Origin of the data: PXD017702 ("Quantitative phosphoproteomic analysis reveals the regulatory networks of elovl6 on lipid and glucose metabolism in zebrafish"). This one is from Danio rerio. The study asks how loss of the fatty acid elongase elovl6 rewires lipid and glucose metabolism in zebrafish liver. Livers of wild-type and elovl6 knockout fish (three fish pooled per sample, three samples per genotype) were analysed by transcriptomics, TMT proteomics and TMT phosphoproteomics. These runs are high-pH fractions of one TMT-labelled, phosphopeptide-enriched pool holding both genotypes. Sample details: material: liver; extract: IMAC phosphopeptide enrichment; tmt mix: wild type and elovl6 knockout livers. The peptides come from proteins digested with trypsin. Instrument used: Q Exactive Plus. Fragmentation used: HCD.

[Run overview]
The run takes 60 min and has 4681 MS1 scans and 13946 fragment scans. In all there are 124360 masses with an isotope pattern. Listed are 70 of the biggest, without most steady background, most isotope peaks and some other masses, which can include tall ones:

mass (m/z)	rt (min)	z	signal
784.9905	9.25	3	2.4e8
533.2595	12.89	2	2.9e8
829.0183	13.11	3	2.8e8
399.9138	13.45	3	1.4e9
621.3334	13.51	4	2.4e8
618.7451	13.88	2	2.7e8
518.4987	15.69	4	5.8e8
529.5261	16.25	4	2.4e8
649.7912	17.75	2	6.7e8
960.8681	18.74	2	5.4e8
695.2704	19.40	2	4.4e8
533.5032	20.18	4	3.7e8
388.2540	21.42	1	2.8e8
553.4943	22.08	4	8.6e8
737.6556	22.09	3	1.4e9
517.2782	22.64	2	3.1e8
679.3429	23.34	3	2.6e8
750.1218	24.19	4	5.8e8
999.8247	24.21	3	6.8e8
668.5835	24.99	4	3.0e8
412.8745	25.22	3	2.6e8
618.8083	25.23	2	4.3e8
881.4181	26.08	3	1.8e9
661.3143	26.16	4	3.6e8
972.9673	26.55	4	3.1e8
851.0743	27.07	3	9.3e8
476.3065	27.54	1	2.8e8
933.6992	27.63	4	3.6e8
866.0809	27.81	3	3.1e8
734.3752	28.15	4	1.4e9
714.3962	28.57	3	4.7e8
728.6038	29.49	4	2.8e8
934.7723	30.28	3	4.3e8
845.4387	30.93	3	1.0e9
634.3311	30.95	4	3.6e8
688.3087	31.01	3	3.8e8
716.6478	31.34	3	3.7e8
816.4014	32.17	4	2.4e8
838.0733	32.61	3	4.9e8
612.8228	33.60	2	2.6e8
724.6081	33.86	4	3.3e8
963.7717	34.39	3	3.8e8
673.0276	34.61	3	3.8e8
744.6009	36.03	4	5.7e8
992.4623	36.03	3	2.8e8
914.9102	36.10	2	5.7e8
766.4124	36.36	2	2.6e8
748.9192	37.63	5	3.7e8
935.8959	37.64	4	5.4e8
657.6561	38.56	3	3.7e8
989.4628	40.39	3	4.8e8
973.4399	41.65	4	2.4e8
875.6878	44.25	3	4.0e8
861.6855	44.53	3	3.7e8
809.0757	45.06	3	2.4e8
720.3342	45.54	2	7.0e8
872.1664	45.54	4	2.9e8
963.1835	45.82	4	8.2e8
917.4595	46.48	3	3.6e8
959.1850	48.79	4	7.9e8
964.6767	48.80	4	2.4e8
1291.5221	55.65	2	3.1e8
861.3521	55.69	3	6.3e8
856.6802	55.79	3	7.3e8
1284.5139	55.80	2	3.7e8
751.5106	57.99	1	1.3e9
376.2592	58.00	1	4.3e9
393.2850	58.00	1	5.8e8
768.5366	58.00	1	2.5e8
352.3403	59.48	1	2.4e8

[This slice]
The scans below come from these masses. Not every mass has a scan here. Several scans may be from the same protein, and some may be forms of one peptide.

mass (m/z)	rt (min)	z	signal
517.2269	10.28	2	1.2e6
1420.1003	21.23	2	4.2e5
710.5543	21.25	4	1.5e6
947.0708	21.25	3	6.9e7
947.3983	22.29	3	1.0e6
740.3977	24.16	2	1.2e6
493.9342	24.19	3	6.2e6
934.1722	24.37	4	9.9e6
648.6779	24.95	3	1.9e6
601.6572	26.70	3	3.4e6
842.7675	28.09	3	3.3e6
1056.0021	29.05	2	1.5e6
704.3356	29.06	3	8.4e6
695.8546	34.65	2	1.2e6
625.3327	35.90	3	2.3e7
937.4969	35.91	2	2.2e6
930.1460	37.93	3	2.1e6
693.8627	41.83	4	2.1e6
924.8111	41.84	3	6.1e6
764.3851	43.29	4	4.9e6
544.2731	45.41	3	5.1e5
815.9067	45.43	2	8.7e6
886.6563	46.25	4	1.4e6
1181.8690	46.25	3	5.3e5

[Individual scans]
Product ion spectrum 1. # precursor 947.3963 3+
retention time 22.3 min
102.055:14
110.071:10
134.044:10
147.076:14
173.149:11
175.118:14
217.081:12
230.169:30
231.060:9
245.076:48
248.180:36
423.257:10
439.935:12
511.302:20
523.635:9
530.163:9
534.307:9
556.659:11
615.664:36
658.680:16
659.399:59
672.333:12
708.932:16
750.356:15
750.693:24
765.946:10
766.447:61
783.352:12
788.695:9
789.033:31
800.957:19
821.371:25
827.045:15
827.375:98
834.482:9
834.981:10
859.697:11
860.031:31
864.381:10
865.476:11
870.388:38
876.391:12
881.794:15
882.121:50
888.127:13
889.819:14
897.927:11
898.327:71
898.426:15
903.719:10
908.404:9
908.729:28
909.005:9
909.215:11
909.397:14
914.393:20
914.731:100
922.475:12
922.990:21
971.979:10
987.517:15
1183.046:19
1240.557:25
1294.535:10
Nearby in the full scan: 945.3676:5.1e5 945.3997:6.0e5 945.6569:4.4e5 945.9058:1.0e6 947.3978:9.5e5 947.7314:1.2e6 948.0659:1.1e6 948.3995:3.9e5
Candidates, best first: {"(tmt)-EK(tmt)EK(tmt)DVDS(ph)EDEC(cam)DDDED isolated at M+1": 0.99}
Assigned peaks: 766.45: b(7)^2+; 659.40: b(5)^2+; 245.08: y(2)-H2O; 230.17: intact tag; 922.99: b(10)-H3PO4^2+; 800.96: b(8)-H3PO4^2+; 708.93: b(6)^2+; 987.52: b(11)-H3PO4^2+; 102.06: imm. E; 865.48: b(9)-H3PO4^2+; 971.98: b(10)^2+; 134.04: y(1); 423.26: b(3)^2+

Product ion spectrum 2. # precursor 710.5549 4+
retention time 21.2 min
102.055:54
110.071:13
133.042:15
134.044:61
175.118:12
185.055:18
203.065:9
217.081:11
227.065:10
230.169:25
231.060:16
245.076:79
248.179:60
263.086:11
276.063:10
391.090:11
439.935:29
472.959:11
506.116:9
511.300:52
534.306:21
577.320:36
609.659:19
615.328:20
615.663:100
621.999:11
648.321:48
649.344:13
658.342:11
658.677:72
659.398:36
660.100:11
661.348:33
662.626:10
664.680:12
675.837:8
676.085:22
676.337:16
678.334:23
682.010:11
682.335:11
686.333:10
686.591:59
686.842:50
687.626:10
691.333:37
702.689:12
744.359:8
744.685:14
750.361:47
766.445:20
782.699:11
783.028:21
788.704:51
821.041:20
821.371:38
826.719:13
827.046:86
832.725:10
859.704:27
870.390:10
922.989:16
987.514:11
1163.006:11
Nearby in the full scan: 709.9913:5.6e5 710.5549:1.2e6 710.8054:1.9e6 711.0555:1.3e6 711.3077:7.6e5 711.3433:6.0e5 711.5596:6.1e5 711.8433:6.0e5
Candidates, best first: {"(tmt)-EK(tmt)EK(tmt)DVDS(ph)EDEC(cam)DDDED": 0.90}
Assigned peaks: 245.08: y(2)-H2O; 134.04: y(1); 102.06: imm. E; 511.30: b(7)^3+; 648.32: b(10)^3+; 691.33: b(11)^3+; 659.40: b(5)^2+; 439.94: b(5)^3+; 859.70: b(15)^3+; 230.17: intact tag; 783.03: b(13)^3+; 766.45: b(7)^2+; 922.99: b(10)-H3PO4^2+; 133.04: imm. C(cam); 744.69: b(12)^3+; 263.09: y(2); 987.51: b(11)-H3PO4^2+; 472.96: b(6)^3+; 391.09: int. C(cam)DD; 506.12: int. C(cam)DDD

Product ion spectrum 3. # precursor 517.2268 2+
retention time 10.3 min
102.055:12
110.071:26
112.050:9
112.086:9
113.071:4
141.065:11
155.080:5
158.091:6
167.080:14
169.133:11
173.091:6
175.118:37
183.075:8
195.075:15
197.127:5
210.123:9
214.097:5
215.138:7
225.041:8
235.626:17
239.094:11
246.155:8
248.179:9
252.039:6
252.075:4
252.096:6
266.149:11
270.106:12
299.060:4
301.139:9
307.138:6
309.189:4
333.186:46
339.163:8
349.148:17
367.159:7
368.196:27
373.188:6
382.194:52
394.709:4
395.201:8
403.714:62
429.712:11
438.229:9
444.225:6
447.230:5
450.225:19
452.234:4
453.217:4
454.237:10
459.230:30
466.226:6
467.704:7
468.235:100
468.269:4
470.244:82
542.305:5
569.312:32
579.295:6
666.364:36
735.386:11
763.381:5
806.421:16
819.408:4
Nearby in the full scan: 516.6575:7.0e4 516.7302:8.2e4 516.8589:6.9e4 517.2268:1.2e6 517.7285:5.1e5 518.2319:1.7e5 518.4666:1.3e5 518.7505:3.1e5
Candidates, best first: {"(ac)-SAS(ph)PVHSAR": 0.99}
Assigned peaks: 468.24: p-H3PO4^2+; 470.24: y(4); 403.71: y(8)-H3PO4^2+; 333.19: y(3); 175.12: y(1); 666.36: y(6); 569.31: y(5); 368.20: y(7)-H3PO4^2+; 110.07: imm. H; 235.63: y(4)^2+; 806.42: y(8)-H3PO4; 102.06: a(1); 270.11: b(3)-H3PO4; 735.39: y(7)-H3PO4; 169.13: int. PV-CO; 112.09: imm. R-NH3; 183.08: b(2)-H2O; 246.16: y(2); 395.20: int. VHSA; 367.16: b(4)-H3PO4; 158.09: y(1)-NH3; 466.23: b(5)-H3PO4; 173.09: a(2); 197.13: int. PV; 452.23: y(4)-H2O; 453.22: y(4)-NH3

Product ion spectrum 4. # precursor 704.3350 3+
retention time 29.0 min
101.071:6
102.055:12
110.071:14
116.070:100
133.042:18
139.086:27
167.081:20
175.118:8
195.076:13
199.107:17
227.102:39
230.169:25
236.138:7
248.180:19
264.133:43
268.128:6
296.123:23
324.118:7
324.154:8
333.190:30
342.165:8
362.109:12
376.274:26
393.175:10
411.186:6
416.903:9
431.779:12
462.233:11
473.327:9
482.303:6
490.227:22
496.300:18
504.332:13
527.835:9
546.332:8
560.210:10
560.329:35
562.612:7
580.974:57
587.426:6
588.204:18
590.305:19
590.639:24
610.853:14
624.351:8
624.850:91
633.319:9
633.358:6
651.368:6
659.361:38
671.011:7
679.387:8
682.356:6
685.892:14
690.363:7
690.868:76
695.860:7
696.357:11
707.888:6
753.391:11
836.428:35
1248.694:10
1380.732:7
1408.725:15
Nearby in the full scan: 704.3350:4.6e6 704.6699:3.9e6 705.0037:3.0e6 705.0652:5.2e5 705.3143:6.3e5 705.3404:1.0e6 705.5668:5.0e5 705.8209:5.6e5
Candidates, best first: {"(tmt)-K(tmt)FQEQEC(cam)PPS(ph)PEP": 0.99}
Assigned peaks: 116.07: y(1); 624.85: b(6)^2+; 227.10: y(2)-H2O; 836.43: b(10)-H3PO4^2+; 560.33: b(5)^2+; 230.17: intact tag; 588.20: y(5)-H2O; 496.30: b(4)^2+; 133.04: imm. C(cam); 1408.73: b(7); 431.78: b(3)^2+; 102.06: imm. E; 362.11: int. PPS(ph); 753.39: b(8)^2+; 696.36: b(7)-NH3^2+; 1248.69: b(6); 324.15: y(3)-H2O; 342.17: y(3); 1380.73: a(7); 695.86: b(7)-H2O^2+; 587.43: b(1); 101.07: imm. Q; 411.19: y(4)-H3PO4

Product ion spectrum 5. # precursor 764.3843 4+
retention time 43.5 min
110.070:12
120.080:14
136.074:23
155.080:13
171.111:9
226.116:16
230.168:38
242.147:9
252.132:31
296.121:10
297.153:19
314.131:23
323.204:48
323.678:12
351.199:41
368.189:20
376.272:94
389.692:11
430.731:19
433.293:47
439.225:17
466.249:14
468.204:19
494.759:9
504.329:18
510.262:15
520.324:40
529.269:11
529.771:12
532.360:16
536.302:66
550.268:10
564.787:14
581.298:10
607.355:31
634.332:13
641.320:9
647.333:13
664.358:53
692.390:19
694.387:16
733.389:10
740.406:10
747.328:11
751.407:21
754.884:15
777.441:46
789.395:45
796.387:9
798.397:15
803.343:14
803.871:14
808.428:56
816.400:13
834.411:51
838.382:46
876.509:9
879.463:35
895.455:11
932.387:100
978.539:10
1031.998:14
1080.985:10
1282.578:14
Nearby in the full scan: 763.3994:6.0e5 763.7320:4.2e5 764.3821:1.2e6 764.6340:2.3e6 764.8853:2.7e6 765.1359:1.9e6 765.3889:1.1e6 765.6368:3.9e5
Candidates, best first: {"(tmt)-K(tmt)ES(ph)TDS(ph)LGGLSPTDATVIQC(cam)K(tmt)": 0.65, "(tmt)-K(tmt)EST(ph)DS(ph)LGGLSPTDATVIQC(cam)K(tmt)": 0.25, "(tmt)-K(tmt)ES(ph)T(ph)DSLGGLSPTDATVIQC(cam)K(tmt)": 0.05}
These differ only in where the modification sits.
Assigned peaks for the leading candidate: 376.27: y(1); 536.30: y(2); 664.36: y(3); 777.44: y(4); 838.38: b(11)-H2O^2+; 230.17: intact tag; 314.13: int. PTD; 754.88: b(10)-H3PO4^2+; 798.40: b(11)-H3PO4^2+; 803.87: b(10)^2+; 647.33: y(3)-NH3; 747.33: b(9)^2+; 296.12: int. PTD-H2O; 550.27: b(5)^2+; 1080.99: b(16)-H2O^2+; 876.51: y(5); 641.32: b(7)-H3PO4^2+

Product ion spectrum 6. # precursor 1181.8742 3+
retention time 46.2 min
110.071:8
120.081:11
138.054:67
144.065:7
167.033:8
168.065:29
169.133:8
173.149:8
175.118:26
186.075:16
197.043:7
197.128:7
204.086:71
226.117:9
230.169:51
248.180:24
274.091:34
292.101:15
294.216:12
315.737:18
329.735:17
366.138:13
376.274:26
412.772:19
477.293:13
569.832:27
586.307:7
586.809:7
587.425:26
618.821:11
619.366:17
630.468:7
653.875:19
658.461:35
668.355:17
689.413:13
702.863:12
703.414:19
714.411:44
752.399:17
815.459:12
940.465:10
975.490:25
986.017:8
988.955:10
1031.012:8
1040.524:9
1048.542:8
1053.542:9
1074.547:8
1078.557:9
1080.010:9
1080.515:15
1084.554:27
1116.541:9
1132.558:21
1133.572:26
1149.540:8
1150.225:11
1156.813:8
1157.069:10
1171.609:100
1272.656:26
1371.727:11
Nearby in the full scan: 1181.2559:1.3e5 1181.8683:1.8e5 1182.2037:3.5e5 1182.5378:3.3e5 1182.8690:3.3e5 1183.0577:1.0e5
Candidates, best first: {"(tmt)-K(tmt)APS(ph)EANVS(ph)VC(cam)S(ph)EDVTPVC(cam)TPSLLER": 0.98}
Assigned peaks: 1171.61: y(10); 230.17: intact tag; 714.41: y(6); 658.46: b(2); 569.83: b(7)-H3PO4^2+; 175.12: y(1); 587.43: b(1); 1272.66: y(11); 975.49: y(8); 412.77: b(4)-H3PO4^2+; 329.74: b(2)^2+; 752.40: b(10)-H3PO4^2+; 619.37: b(8)-H3PO4^2+; 668.36: b(8)^2+; 477.29: b(5)-H3PO4^2+; 294.22: b(1)^2+; 702.86: b(9)-H3PO4^2+; 815.46: y(7); 618.82: b(7)^2+; 1371.73: y(12); 1074.55: y(9); 169.13: int. PV-CO; 586.81: y(10)^2+ isotope; 197.13: int. PV; 586.31: y(10)^2+; 630.47: a(2)

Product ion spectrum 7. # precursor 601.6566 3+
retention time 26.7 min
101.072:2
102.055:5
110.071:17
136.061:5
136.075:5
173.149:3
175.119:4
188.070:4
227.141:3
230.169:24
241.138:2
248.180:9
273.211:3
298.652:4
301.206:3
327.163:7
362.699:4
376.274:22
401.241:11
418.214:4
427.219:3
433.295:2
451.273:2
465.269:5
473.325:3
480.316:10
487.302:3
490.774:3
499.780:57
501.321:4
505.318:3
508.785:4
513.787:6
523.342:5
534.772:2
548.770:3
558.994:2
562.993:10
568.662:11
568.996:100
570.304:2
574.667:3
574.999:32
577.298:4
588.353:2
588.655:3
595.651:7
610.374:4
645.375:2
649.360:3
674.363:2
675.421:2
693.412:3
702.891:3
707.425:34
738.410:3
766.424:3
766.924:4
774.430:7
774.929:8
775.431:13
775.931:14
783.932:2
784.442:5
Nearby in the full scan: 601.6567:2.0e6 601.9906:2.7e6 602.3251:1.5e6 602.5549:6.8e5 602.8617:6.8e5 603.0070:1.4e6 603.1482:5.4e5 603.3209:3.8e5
Candidates, best first: {"(tmt)-ASLSGRQS(ph)PSFK(tmt)": 0.99}
Assigned peaks: 569.00: p-H3PO4^3+; 499.78: b(8)-H3PO4^2+; 707.43: y(4); 230.17: intact tag; 376.27: y(1); 401.24: b(6)^2+; 595.65: p-H2O^3+; 784.44: b(6)-NH3; 465.27: b(7)^2+; 523.34: y(2); 501.32: b(3); 610.37: y(3); 473.33: a(3); 548.77: b(8)^2+; 301.21: b(1); 702.89: y(11)-H3PO4^2+; 273.21: a(1); 588.35: b(4); 645.38: b(5); 101.07: imm. Q

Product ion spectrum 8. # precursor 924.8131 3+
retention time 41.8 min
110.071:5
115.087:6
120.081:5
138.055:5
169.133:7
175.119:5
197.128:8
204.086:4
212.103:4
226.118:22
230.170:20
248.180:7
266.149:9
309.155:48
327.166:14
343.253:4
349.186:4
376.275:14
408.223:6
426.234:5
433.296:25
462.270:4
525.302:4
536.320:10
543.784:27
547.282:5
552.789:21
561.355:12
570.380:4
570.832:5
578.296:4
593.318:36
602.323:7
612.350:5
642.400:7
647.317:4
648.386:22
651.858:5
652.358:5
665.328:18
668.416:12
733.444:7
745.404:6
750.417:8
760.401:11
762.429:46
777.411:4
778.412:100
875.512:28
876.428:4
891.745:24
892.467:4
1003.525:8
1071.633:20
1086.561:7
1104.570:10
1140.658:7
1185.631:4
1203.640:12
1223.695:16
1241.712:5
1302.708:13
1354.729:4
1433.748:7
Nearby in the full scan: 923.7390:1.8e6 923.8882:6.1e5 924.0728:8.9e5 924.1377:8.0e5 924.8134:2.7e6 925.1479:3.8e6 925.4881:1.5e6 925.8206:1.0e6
Candidates, best first: {"(tmt)-SSSSSLPQTVVMTS(ph)PVINSQGK(tmt)": 0.99}
Assigned peaks: 778.41: b(6); 309.16: int. PQT-H2O; 762.43: y(5); 875.51: y(6); 433.30: y(2); 648.39: y(4); 226.12: int. PQ; 230.17: intact tag; 1071.63: y(8); 665.33: b(5); 327.17: int. PQT; 376.28: y(1); 1302.71: b(11); 561.36: y(3); 1203.64: b(10); 760.40: b(6)-H2O; 1104.57: b(9); 536.32: y(8)^2+; 197.13: int. PV; 750.42: a(6); 1003.53: b(8); 1086.56: b(9)-H2O; 169.13: int. PV-CO; 1140.66: y(9)-H3PO4; 1433.75: b(12); 745.40: y(5)-NH3; 1241.71: y(10)-H3PO4; 426.23: int. SLPQ; 570.83: y(9)-H3PO4^2+; 1185.63: b(10)-H2O; 647.32: b(5)-H2O; 525.30: int. PQTVV; 578.30: b(4)

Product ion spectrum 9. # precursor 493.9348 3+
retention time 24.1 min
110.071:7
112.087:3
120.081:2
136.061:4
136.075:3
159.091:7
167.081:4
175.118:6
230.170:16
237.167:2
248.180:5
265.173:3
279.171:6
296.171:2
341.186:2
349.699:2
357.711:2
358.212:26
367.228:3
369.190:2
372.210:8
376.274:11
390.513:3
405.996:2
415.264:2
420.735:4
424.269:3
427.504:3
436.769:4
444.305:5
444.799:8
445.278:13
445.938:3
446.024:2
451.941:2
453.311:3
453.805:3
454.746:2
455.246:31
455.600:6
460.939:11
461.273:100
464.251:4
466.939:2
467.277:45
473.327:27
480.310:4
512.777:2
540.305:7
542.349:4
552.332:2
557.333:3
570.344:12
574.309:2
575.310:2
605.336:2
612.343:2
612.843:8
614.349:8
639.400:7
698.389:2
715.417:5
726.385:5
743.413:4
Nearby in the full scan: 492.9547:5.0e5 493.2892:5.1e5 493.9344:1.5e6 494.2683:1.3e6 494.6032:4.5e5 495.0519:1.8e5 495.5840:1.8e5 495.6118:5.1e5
Candidates, best first: {"(tmt)-RGNWPS(ph)PK(tmt)": 0.99}
Assigned peaks: 461.27: p-H3PO4^3+; 455.25: b(6)-H3PO4^2+; 473.33: y(2); 230.17: intact tag; 376.27: y(1); 372.21: b(4)^2+; 540.31: b(3)-NH3; 159.09: imm. W; 639.40: y(4)-H3PO4; 279.17: b(3)^2+; 715.42: a(4); 726.39: b(4)-NH3; 420.74: b(5)^2+; 542.35: y(3)-H3PO4; 743.41: b(4); 557.33: b(3); 112.09: imm. R-NH3; 237.17: y(2)^2+; 369.19: y(4)^2+

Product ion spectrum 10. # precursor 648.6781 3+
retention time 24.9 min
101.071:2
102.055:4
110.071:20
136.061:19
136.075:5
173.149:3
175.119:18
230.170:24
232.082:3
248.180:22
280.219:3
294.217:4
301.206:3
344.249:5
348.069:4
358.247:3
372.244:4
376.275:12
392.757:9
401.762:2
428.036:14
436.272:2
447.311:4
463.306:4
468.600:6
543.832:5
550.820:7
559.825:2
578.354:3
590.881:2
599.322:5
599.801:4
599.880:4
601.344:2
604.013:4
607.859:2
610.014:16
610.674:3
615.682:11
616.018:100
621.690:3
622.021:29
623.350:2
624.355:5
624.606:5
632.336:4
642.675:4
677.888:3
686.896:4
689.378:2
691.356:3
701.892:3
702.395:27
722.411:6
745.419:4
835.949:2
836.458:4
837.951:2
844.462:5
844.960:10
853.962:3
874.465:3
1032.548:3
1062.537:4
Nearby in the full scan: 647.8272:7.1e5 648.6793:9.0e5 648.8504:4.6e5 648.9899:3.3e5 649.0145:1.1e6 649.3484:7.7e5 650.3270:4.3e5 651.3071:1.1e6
Candidates, best first: {"(tmt)-K(tmt)QS(ph)STEISAAVER": 0.90, "(tmt)-K(tmt)QSS(ph)TEISAAVER": 0.05}
These differ only in where the modification sits.
Assigned peaks for the leading candidate: 616.02: p-H3PO4^3+; 230.17: intact tag; 175.12: y(1); 392.76: b(3)-H3PO4^2+; 722.41: b(10)-H3PO4^2+; 642.68: p-H2O^3+; 632.34: y(6); 745.42: y(7); 102.06: imm. E; 686.90: b(9)-H3PO4^2+; 1062.54: y(10); 294.22: b(1)^2+; 358.25: b(2)^2+; 874.47: y(8); 691.36: b(8)-H2O^2+; 436.27: b(4)-H3PO4^2+; 101.07: imm. Q; 607.86: b(7)-H3PO4^2+

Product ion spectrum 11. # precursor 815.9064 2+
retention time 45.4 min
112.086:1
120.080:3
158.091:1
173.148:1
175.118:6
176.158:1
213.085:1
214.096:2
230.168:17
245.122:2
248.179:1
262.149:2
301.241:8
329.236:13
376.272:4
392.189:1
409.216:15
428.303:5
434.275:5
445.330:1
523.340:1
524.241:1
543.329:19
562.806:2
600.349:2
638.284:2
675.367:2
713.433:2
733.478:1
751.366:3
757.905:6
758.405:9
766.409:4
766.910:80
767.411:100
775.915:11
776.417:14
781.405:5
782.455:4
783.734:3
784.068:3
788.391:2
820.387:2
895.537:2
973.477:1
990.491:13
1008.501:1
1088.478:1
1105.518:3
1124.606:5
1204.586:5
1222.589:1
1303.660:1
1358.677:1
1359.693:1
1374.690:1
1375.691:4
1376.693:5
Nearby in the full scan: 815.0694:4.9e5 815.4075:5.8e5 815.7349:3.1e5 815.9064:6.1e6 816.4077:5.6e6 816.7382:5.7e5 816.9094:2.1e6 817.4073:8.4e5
Candidates, best first: {"(tmt)-VVDGLS(ph)INDFSR": 0.99}
Assigned peaks: 767.41: p-H3PO4^2+ isotope; 766.91: p-H3PO4^2+; 543.33: b(3); 230.17: intact tag; 409.22: y(3); 990.49: y(9)-H3PO4; 329.24: b(1); 301.24: a(1); 175.12: y(1); 428.30: b(2); 1124.61: b(9)-H3PO4; 782.46: b(6)-H3PO4; 120.08: imm. F; 1105.52: y(10)-H3PO4; 751.37: y(6); 245.12: y(2)-NH3; 713.43: b(5); 600.35: b(4); 638.28: y(5); 895.54: b(7)-H3PO4; 820.39: y(7)-H3PO4; 262.15: y(2); 112.09: imm. R-NH3; 158.09: y(1)-NH3; 1222.59: b(9); 524.24: y(4); 392.19: y(3)-NH3

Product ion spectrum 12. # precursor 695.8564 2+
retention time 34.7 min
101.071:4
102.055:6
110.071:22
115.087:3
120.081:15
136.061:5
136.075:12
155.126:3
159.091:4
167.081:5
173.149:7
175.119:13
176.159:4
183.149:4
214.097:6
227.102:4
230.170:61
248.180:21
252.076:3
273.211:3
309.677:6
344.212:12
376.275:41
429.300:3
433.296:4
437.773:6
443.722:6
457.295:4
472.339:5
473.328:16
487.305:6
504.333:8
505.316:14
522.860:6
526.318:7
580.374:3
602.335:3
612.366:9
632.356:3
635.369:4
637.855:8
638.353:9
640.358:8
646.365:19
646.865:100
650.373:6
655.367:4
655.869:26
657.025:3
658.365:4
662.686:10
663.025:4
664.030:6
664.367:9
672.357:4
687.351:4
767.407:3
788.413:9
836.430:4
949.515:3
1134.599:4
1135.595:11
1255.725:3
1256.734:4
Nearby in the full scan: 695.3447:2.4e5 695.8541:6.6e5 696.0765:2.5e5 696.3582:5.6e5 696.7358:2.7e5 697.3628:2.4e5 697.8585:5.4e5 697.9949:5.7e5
Candidates, best first: {"(tmt)-NLS(ph)FDEK(tmt)": 0.85, "something unlisted": 0.15}
Assigned peaks: 646.87: p-H3PO4^2+; 230.17: intact tag; 376.28: y(1); 120.08: imm. F; 505.32: y(2); 344.21: b(1); 788.41: b(5)-H3PO4; 526.32: b(3)-H3PO4; 102.06: imm. E; 487.31: y(2)-H2O; 457.30: b(2); 836.43: y(5)-H3PO4; 429.30: a(2); 767.41: y(4); 602.34: y(3)-H2O; 949.52: y(6)-H3PO4

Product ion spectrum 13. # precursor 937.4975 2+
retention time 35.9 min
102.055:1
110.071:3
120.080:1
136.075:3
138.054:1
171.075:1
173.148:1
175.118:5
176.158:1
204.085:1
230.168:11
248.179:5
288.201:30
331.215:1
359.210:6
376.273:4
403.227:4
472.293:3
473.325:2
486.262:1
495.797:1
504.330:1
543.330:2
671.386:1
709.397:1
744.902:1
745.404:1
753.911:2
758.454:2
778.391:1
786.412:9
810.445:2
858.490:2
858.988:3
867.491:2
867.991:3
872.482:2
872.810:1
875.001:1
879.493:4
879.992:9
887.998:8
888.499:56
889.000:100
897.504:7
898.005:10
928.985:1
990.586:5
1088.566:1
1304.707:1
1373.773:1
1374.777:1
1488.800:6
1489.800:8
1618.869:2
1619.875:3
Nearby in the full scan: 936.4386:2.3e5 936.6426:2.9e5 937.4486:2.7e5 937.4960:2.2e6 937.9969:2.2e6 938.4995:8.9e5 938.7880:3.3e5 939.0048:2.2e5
Candidates, best first: {"(tmt)-EIAQDFK(tmt)T(ph)DLR": 0.99}
Assigned peaks: 889.00: p-H3PO4^2+ isotope; 888.50: p-H3PO4^2+; 288.20: y(2); 230.17: intact tag; 786.41: b(5); 1489.80: b(9)-H3PO4 isotope; 1488.80: b(9)-H3PO4; 359.21: b(1); 175.12: y(1); 990.59: y(6)-H3PO4; 403.23: y(3); 472.29: b(2); 543.33: b(3); 331.22: a(1); 1374.78: b(8)-H3PO4 isotope; 1088.57: y(6); 1373.77: b(8)-H3PO4; 671.39: b(4); 745.40: b(9)-H3PO4^2+ isotope; 1304.71: y(9)-H3PO4; 744.90: b(9)-H3PO4^2+; 486.26: y(4)-H3PO4; 709.40: y(10)-H3PO4^2+; 102.06: imm. E; 495.80: y(6)-H3PO4^2+; 120.08: imm. F

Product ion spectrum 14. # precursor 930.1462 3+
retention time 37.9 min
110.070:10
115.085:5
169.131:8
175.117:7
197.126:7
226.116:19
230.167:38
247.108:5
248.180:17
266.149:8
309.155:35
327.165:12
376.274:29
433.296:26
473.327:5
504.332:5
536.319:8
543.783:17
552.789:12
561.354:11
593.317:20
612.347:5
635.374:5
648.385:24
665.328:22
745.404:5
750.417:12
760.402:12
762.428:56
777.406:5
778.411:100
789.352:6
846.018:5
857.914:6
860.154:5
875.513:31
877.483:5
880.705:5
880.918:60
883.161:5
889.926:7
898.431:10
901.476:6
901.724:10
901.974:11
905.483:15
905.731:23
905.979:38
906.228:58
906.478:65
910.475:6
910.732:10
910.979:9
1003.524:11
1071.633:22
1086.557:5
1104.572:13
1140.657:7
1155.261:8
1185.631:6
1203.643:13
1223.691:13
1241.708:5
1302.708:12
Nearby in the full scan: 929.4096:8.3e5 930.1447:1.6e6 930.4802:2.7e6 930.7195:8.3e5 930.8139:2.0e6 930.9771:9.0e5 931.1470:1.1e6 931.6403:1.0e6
Against scan 8, the neutral mass is about 16.00 Da heavier. The peaks in common include that scan's y(1), y(2), y(3), y(4), y(5), y(6), y(8) and y(8)^2+.
Candidates, best first: {"(tmt)-SSSSSLPQTVVM(ox)TS(ph)PVINSQGK(tmt)": 0.95}
Assigned peaks: 778.41: b(6); 762.43: y(5); 230.17: intact tag; 309.16: int. PQT-H2O; 875.51: y(6); 376.27: y(1); 433.30: y(2); 648.39: y(4); 1071.63: y(8); 665.33: b(5); 1104.57: b(9); 1203.64: b(10); 1302.71: b(11); 760.40: b(6)-H2O; 327.17: int. PQT; 750.42: a(6); 561.35: y(3); 1003.52: b(8); 536.32: y(8)^2+; 1140.66: y(9)-H3PO4; 1185.63: b(10)-H2O; 1086.56: b(9)-H2O; 745.40: y(5)-NH3; 1241.71: y(10)-H3PO4

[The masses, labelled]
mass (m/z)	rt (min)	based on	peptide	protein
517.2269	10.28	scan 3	(ac)-SAS(ph)PVHSAR	glcci1a
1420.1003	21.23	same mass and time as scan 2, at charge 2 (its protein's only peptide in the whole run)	(tmt)-EK(tmt)EK(tmt)DVDS(ph)EDEC(cam)DDDED	chordc1 (rests on one peptide)
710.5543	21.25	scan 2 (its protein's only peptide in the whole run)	(tmt)-EK(tmt)EK(tmt)DVDS(ph)EDEC(cam)DDDED	chordc1 (rests on one peptide)
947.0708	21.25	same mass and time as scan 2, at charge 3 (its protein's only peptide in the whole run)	(tmt)-EK(tmt)EK(tmt)DVDS(ph)EDEC(cam)DDDED	chordc1 (rests on one peptide)
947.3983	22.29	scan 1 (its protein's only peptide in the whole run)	(tmt)-EK(tmt)EK(tmt)DVDS(ph)EDEC(cam)DDDED isolated at M+1	chordc1 (rests on one peptide)
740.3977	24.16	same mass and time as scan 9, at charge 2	(tmt)-RGNWPS(ph)PK(tmt)	prrc2a
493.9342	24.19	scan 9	(tmt)-RGNWPS(ph)PK(tmt)	prrc2a
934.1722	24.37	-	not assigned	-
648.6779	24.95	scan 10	(tmt)-K(tmt)QS(ph)STEISAAVER (site uncertain)	prrc2a
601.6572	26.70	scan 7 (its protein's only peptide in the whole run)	(tmt)-ASLSGRQS(ph)PSFK(tmt)	smek1 (rests on one peptide)
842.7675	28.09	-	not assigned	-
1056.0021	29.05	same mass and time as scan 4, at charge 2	(tmt)-K(tmt)FQEQEC(cam)PPS(ph)PEP	rras2
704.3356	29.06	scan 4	(tmt)-K(tmt)FQEQEC(cam)PPS(ph)PEP	rras2
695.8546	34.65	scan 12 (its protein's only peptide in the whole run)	(tmt)-NLS(ph)FDEK(tmt)	inpp5e (rests on one peptide)
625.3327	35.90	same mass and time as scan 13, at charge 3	(tmt)-EIAQDFK(tmt)T(ph)DLR	h3f3a (or a close relative)
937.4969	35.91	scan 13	(tmt)-EIAQDFK(tmt)T(ph)DLR	h3f3a (or a close relative)
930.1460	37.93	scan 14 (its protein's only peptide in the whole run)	(tmt)-SSSSSLPQTVVM(ox)TS(ph)PVINSQGK(tmt)	atf1 (rests on one peptide)
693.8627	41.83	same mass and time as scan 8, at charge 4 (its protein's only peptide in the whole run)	(tmt)-SSSSSLPQTVVMTS(ph)PVINSQGK(tmt)	atf1 (rests on one peptide)
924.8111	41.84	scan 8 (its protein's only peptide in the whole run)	(tmt)-SSSSSLPQTVVMTS(ph)PVINSQGK(tmt)	atf1 (rests on one peptide)
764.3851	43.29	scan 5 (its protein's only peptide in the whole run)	(tmt)-K(tmt)ES(ph)TDS(ph)LGGLSPTDATVIQC(cam)K(tmt) (site uncertain)	mcm3ap (rests on one peptide)
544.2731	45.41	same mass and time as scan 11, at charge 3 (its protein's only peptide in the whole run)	(tmt)-VVDGLS(ph)INDFSR	mdh1aa (rests on one peptide)
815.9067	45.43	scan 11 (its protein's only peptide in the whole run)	(tmt)-VVDGLS(ph)INDFSR	mdh1aa (rests on one peptide)
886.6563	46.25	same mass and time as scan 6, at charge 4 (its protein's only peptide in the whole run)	(tmt)-K(tmt)APS(ph)EANVS(ph)VC(cam)S(ph)EDVTPVC(cam)TPSLLER	nifk (rests on one peptide)
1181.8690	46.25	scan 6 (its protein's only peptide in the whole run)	(tmt)-K(tmt)APS(ph)EANVS(ph)VC(cam)S(ph)EDVTPVC(cam)TPSLLER	nifk (rests on one peptide)

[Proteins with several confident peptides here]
- Scans 9 and 10: 2 peptides of Proline-rich coiled-coil 2A (prrc2a, A0A2R8PXX5). These scans cover residues 559-571 and 1913-1920 of its 1923 residues.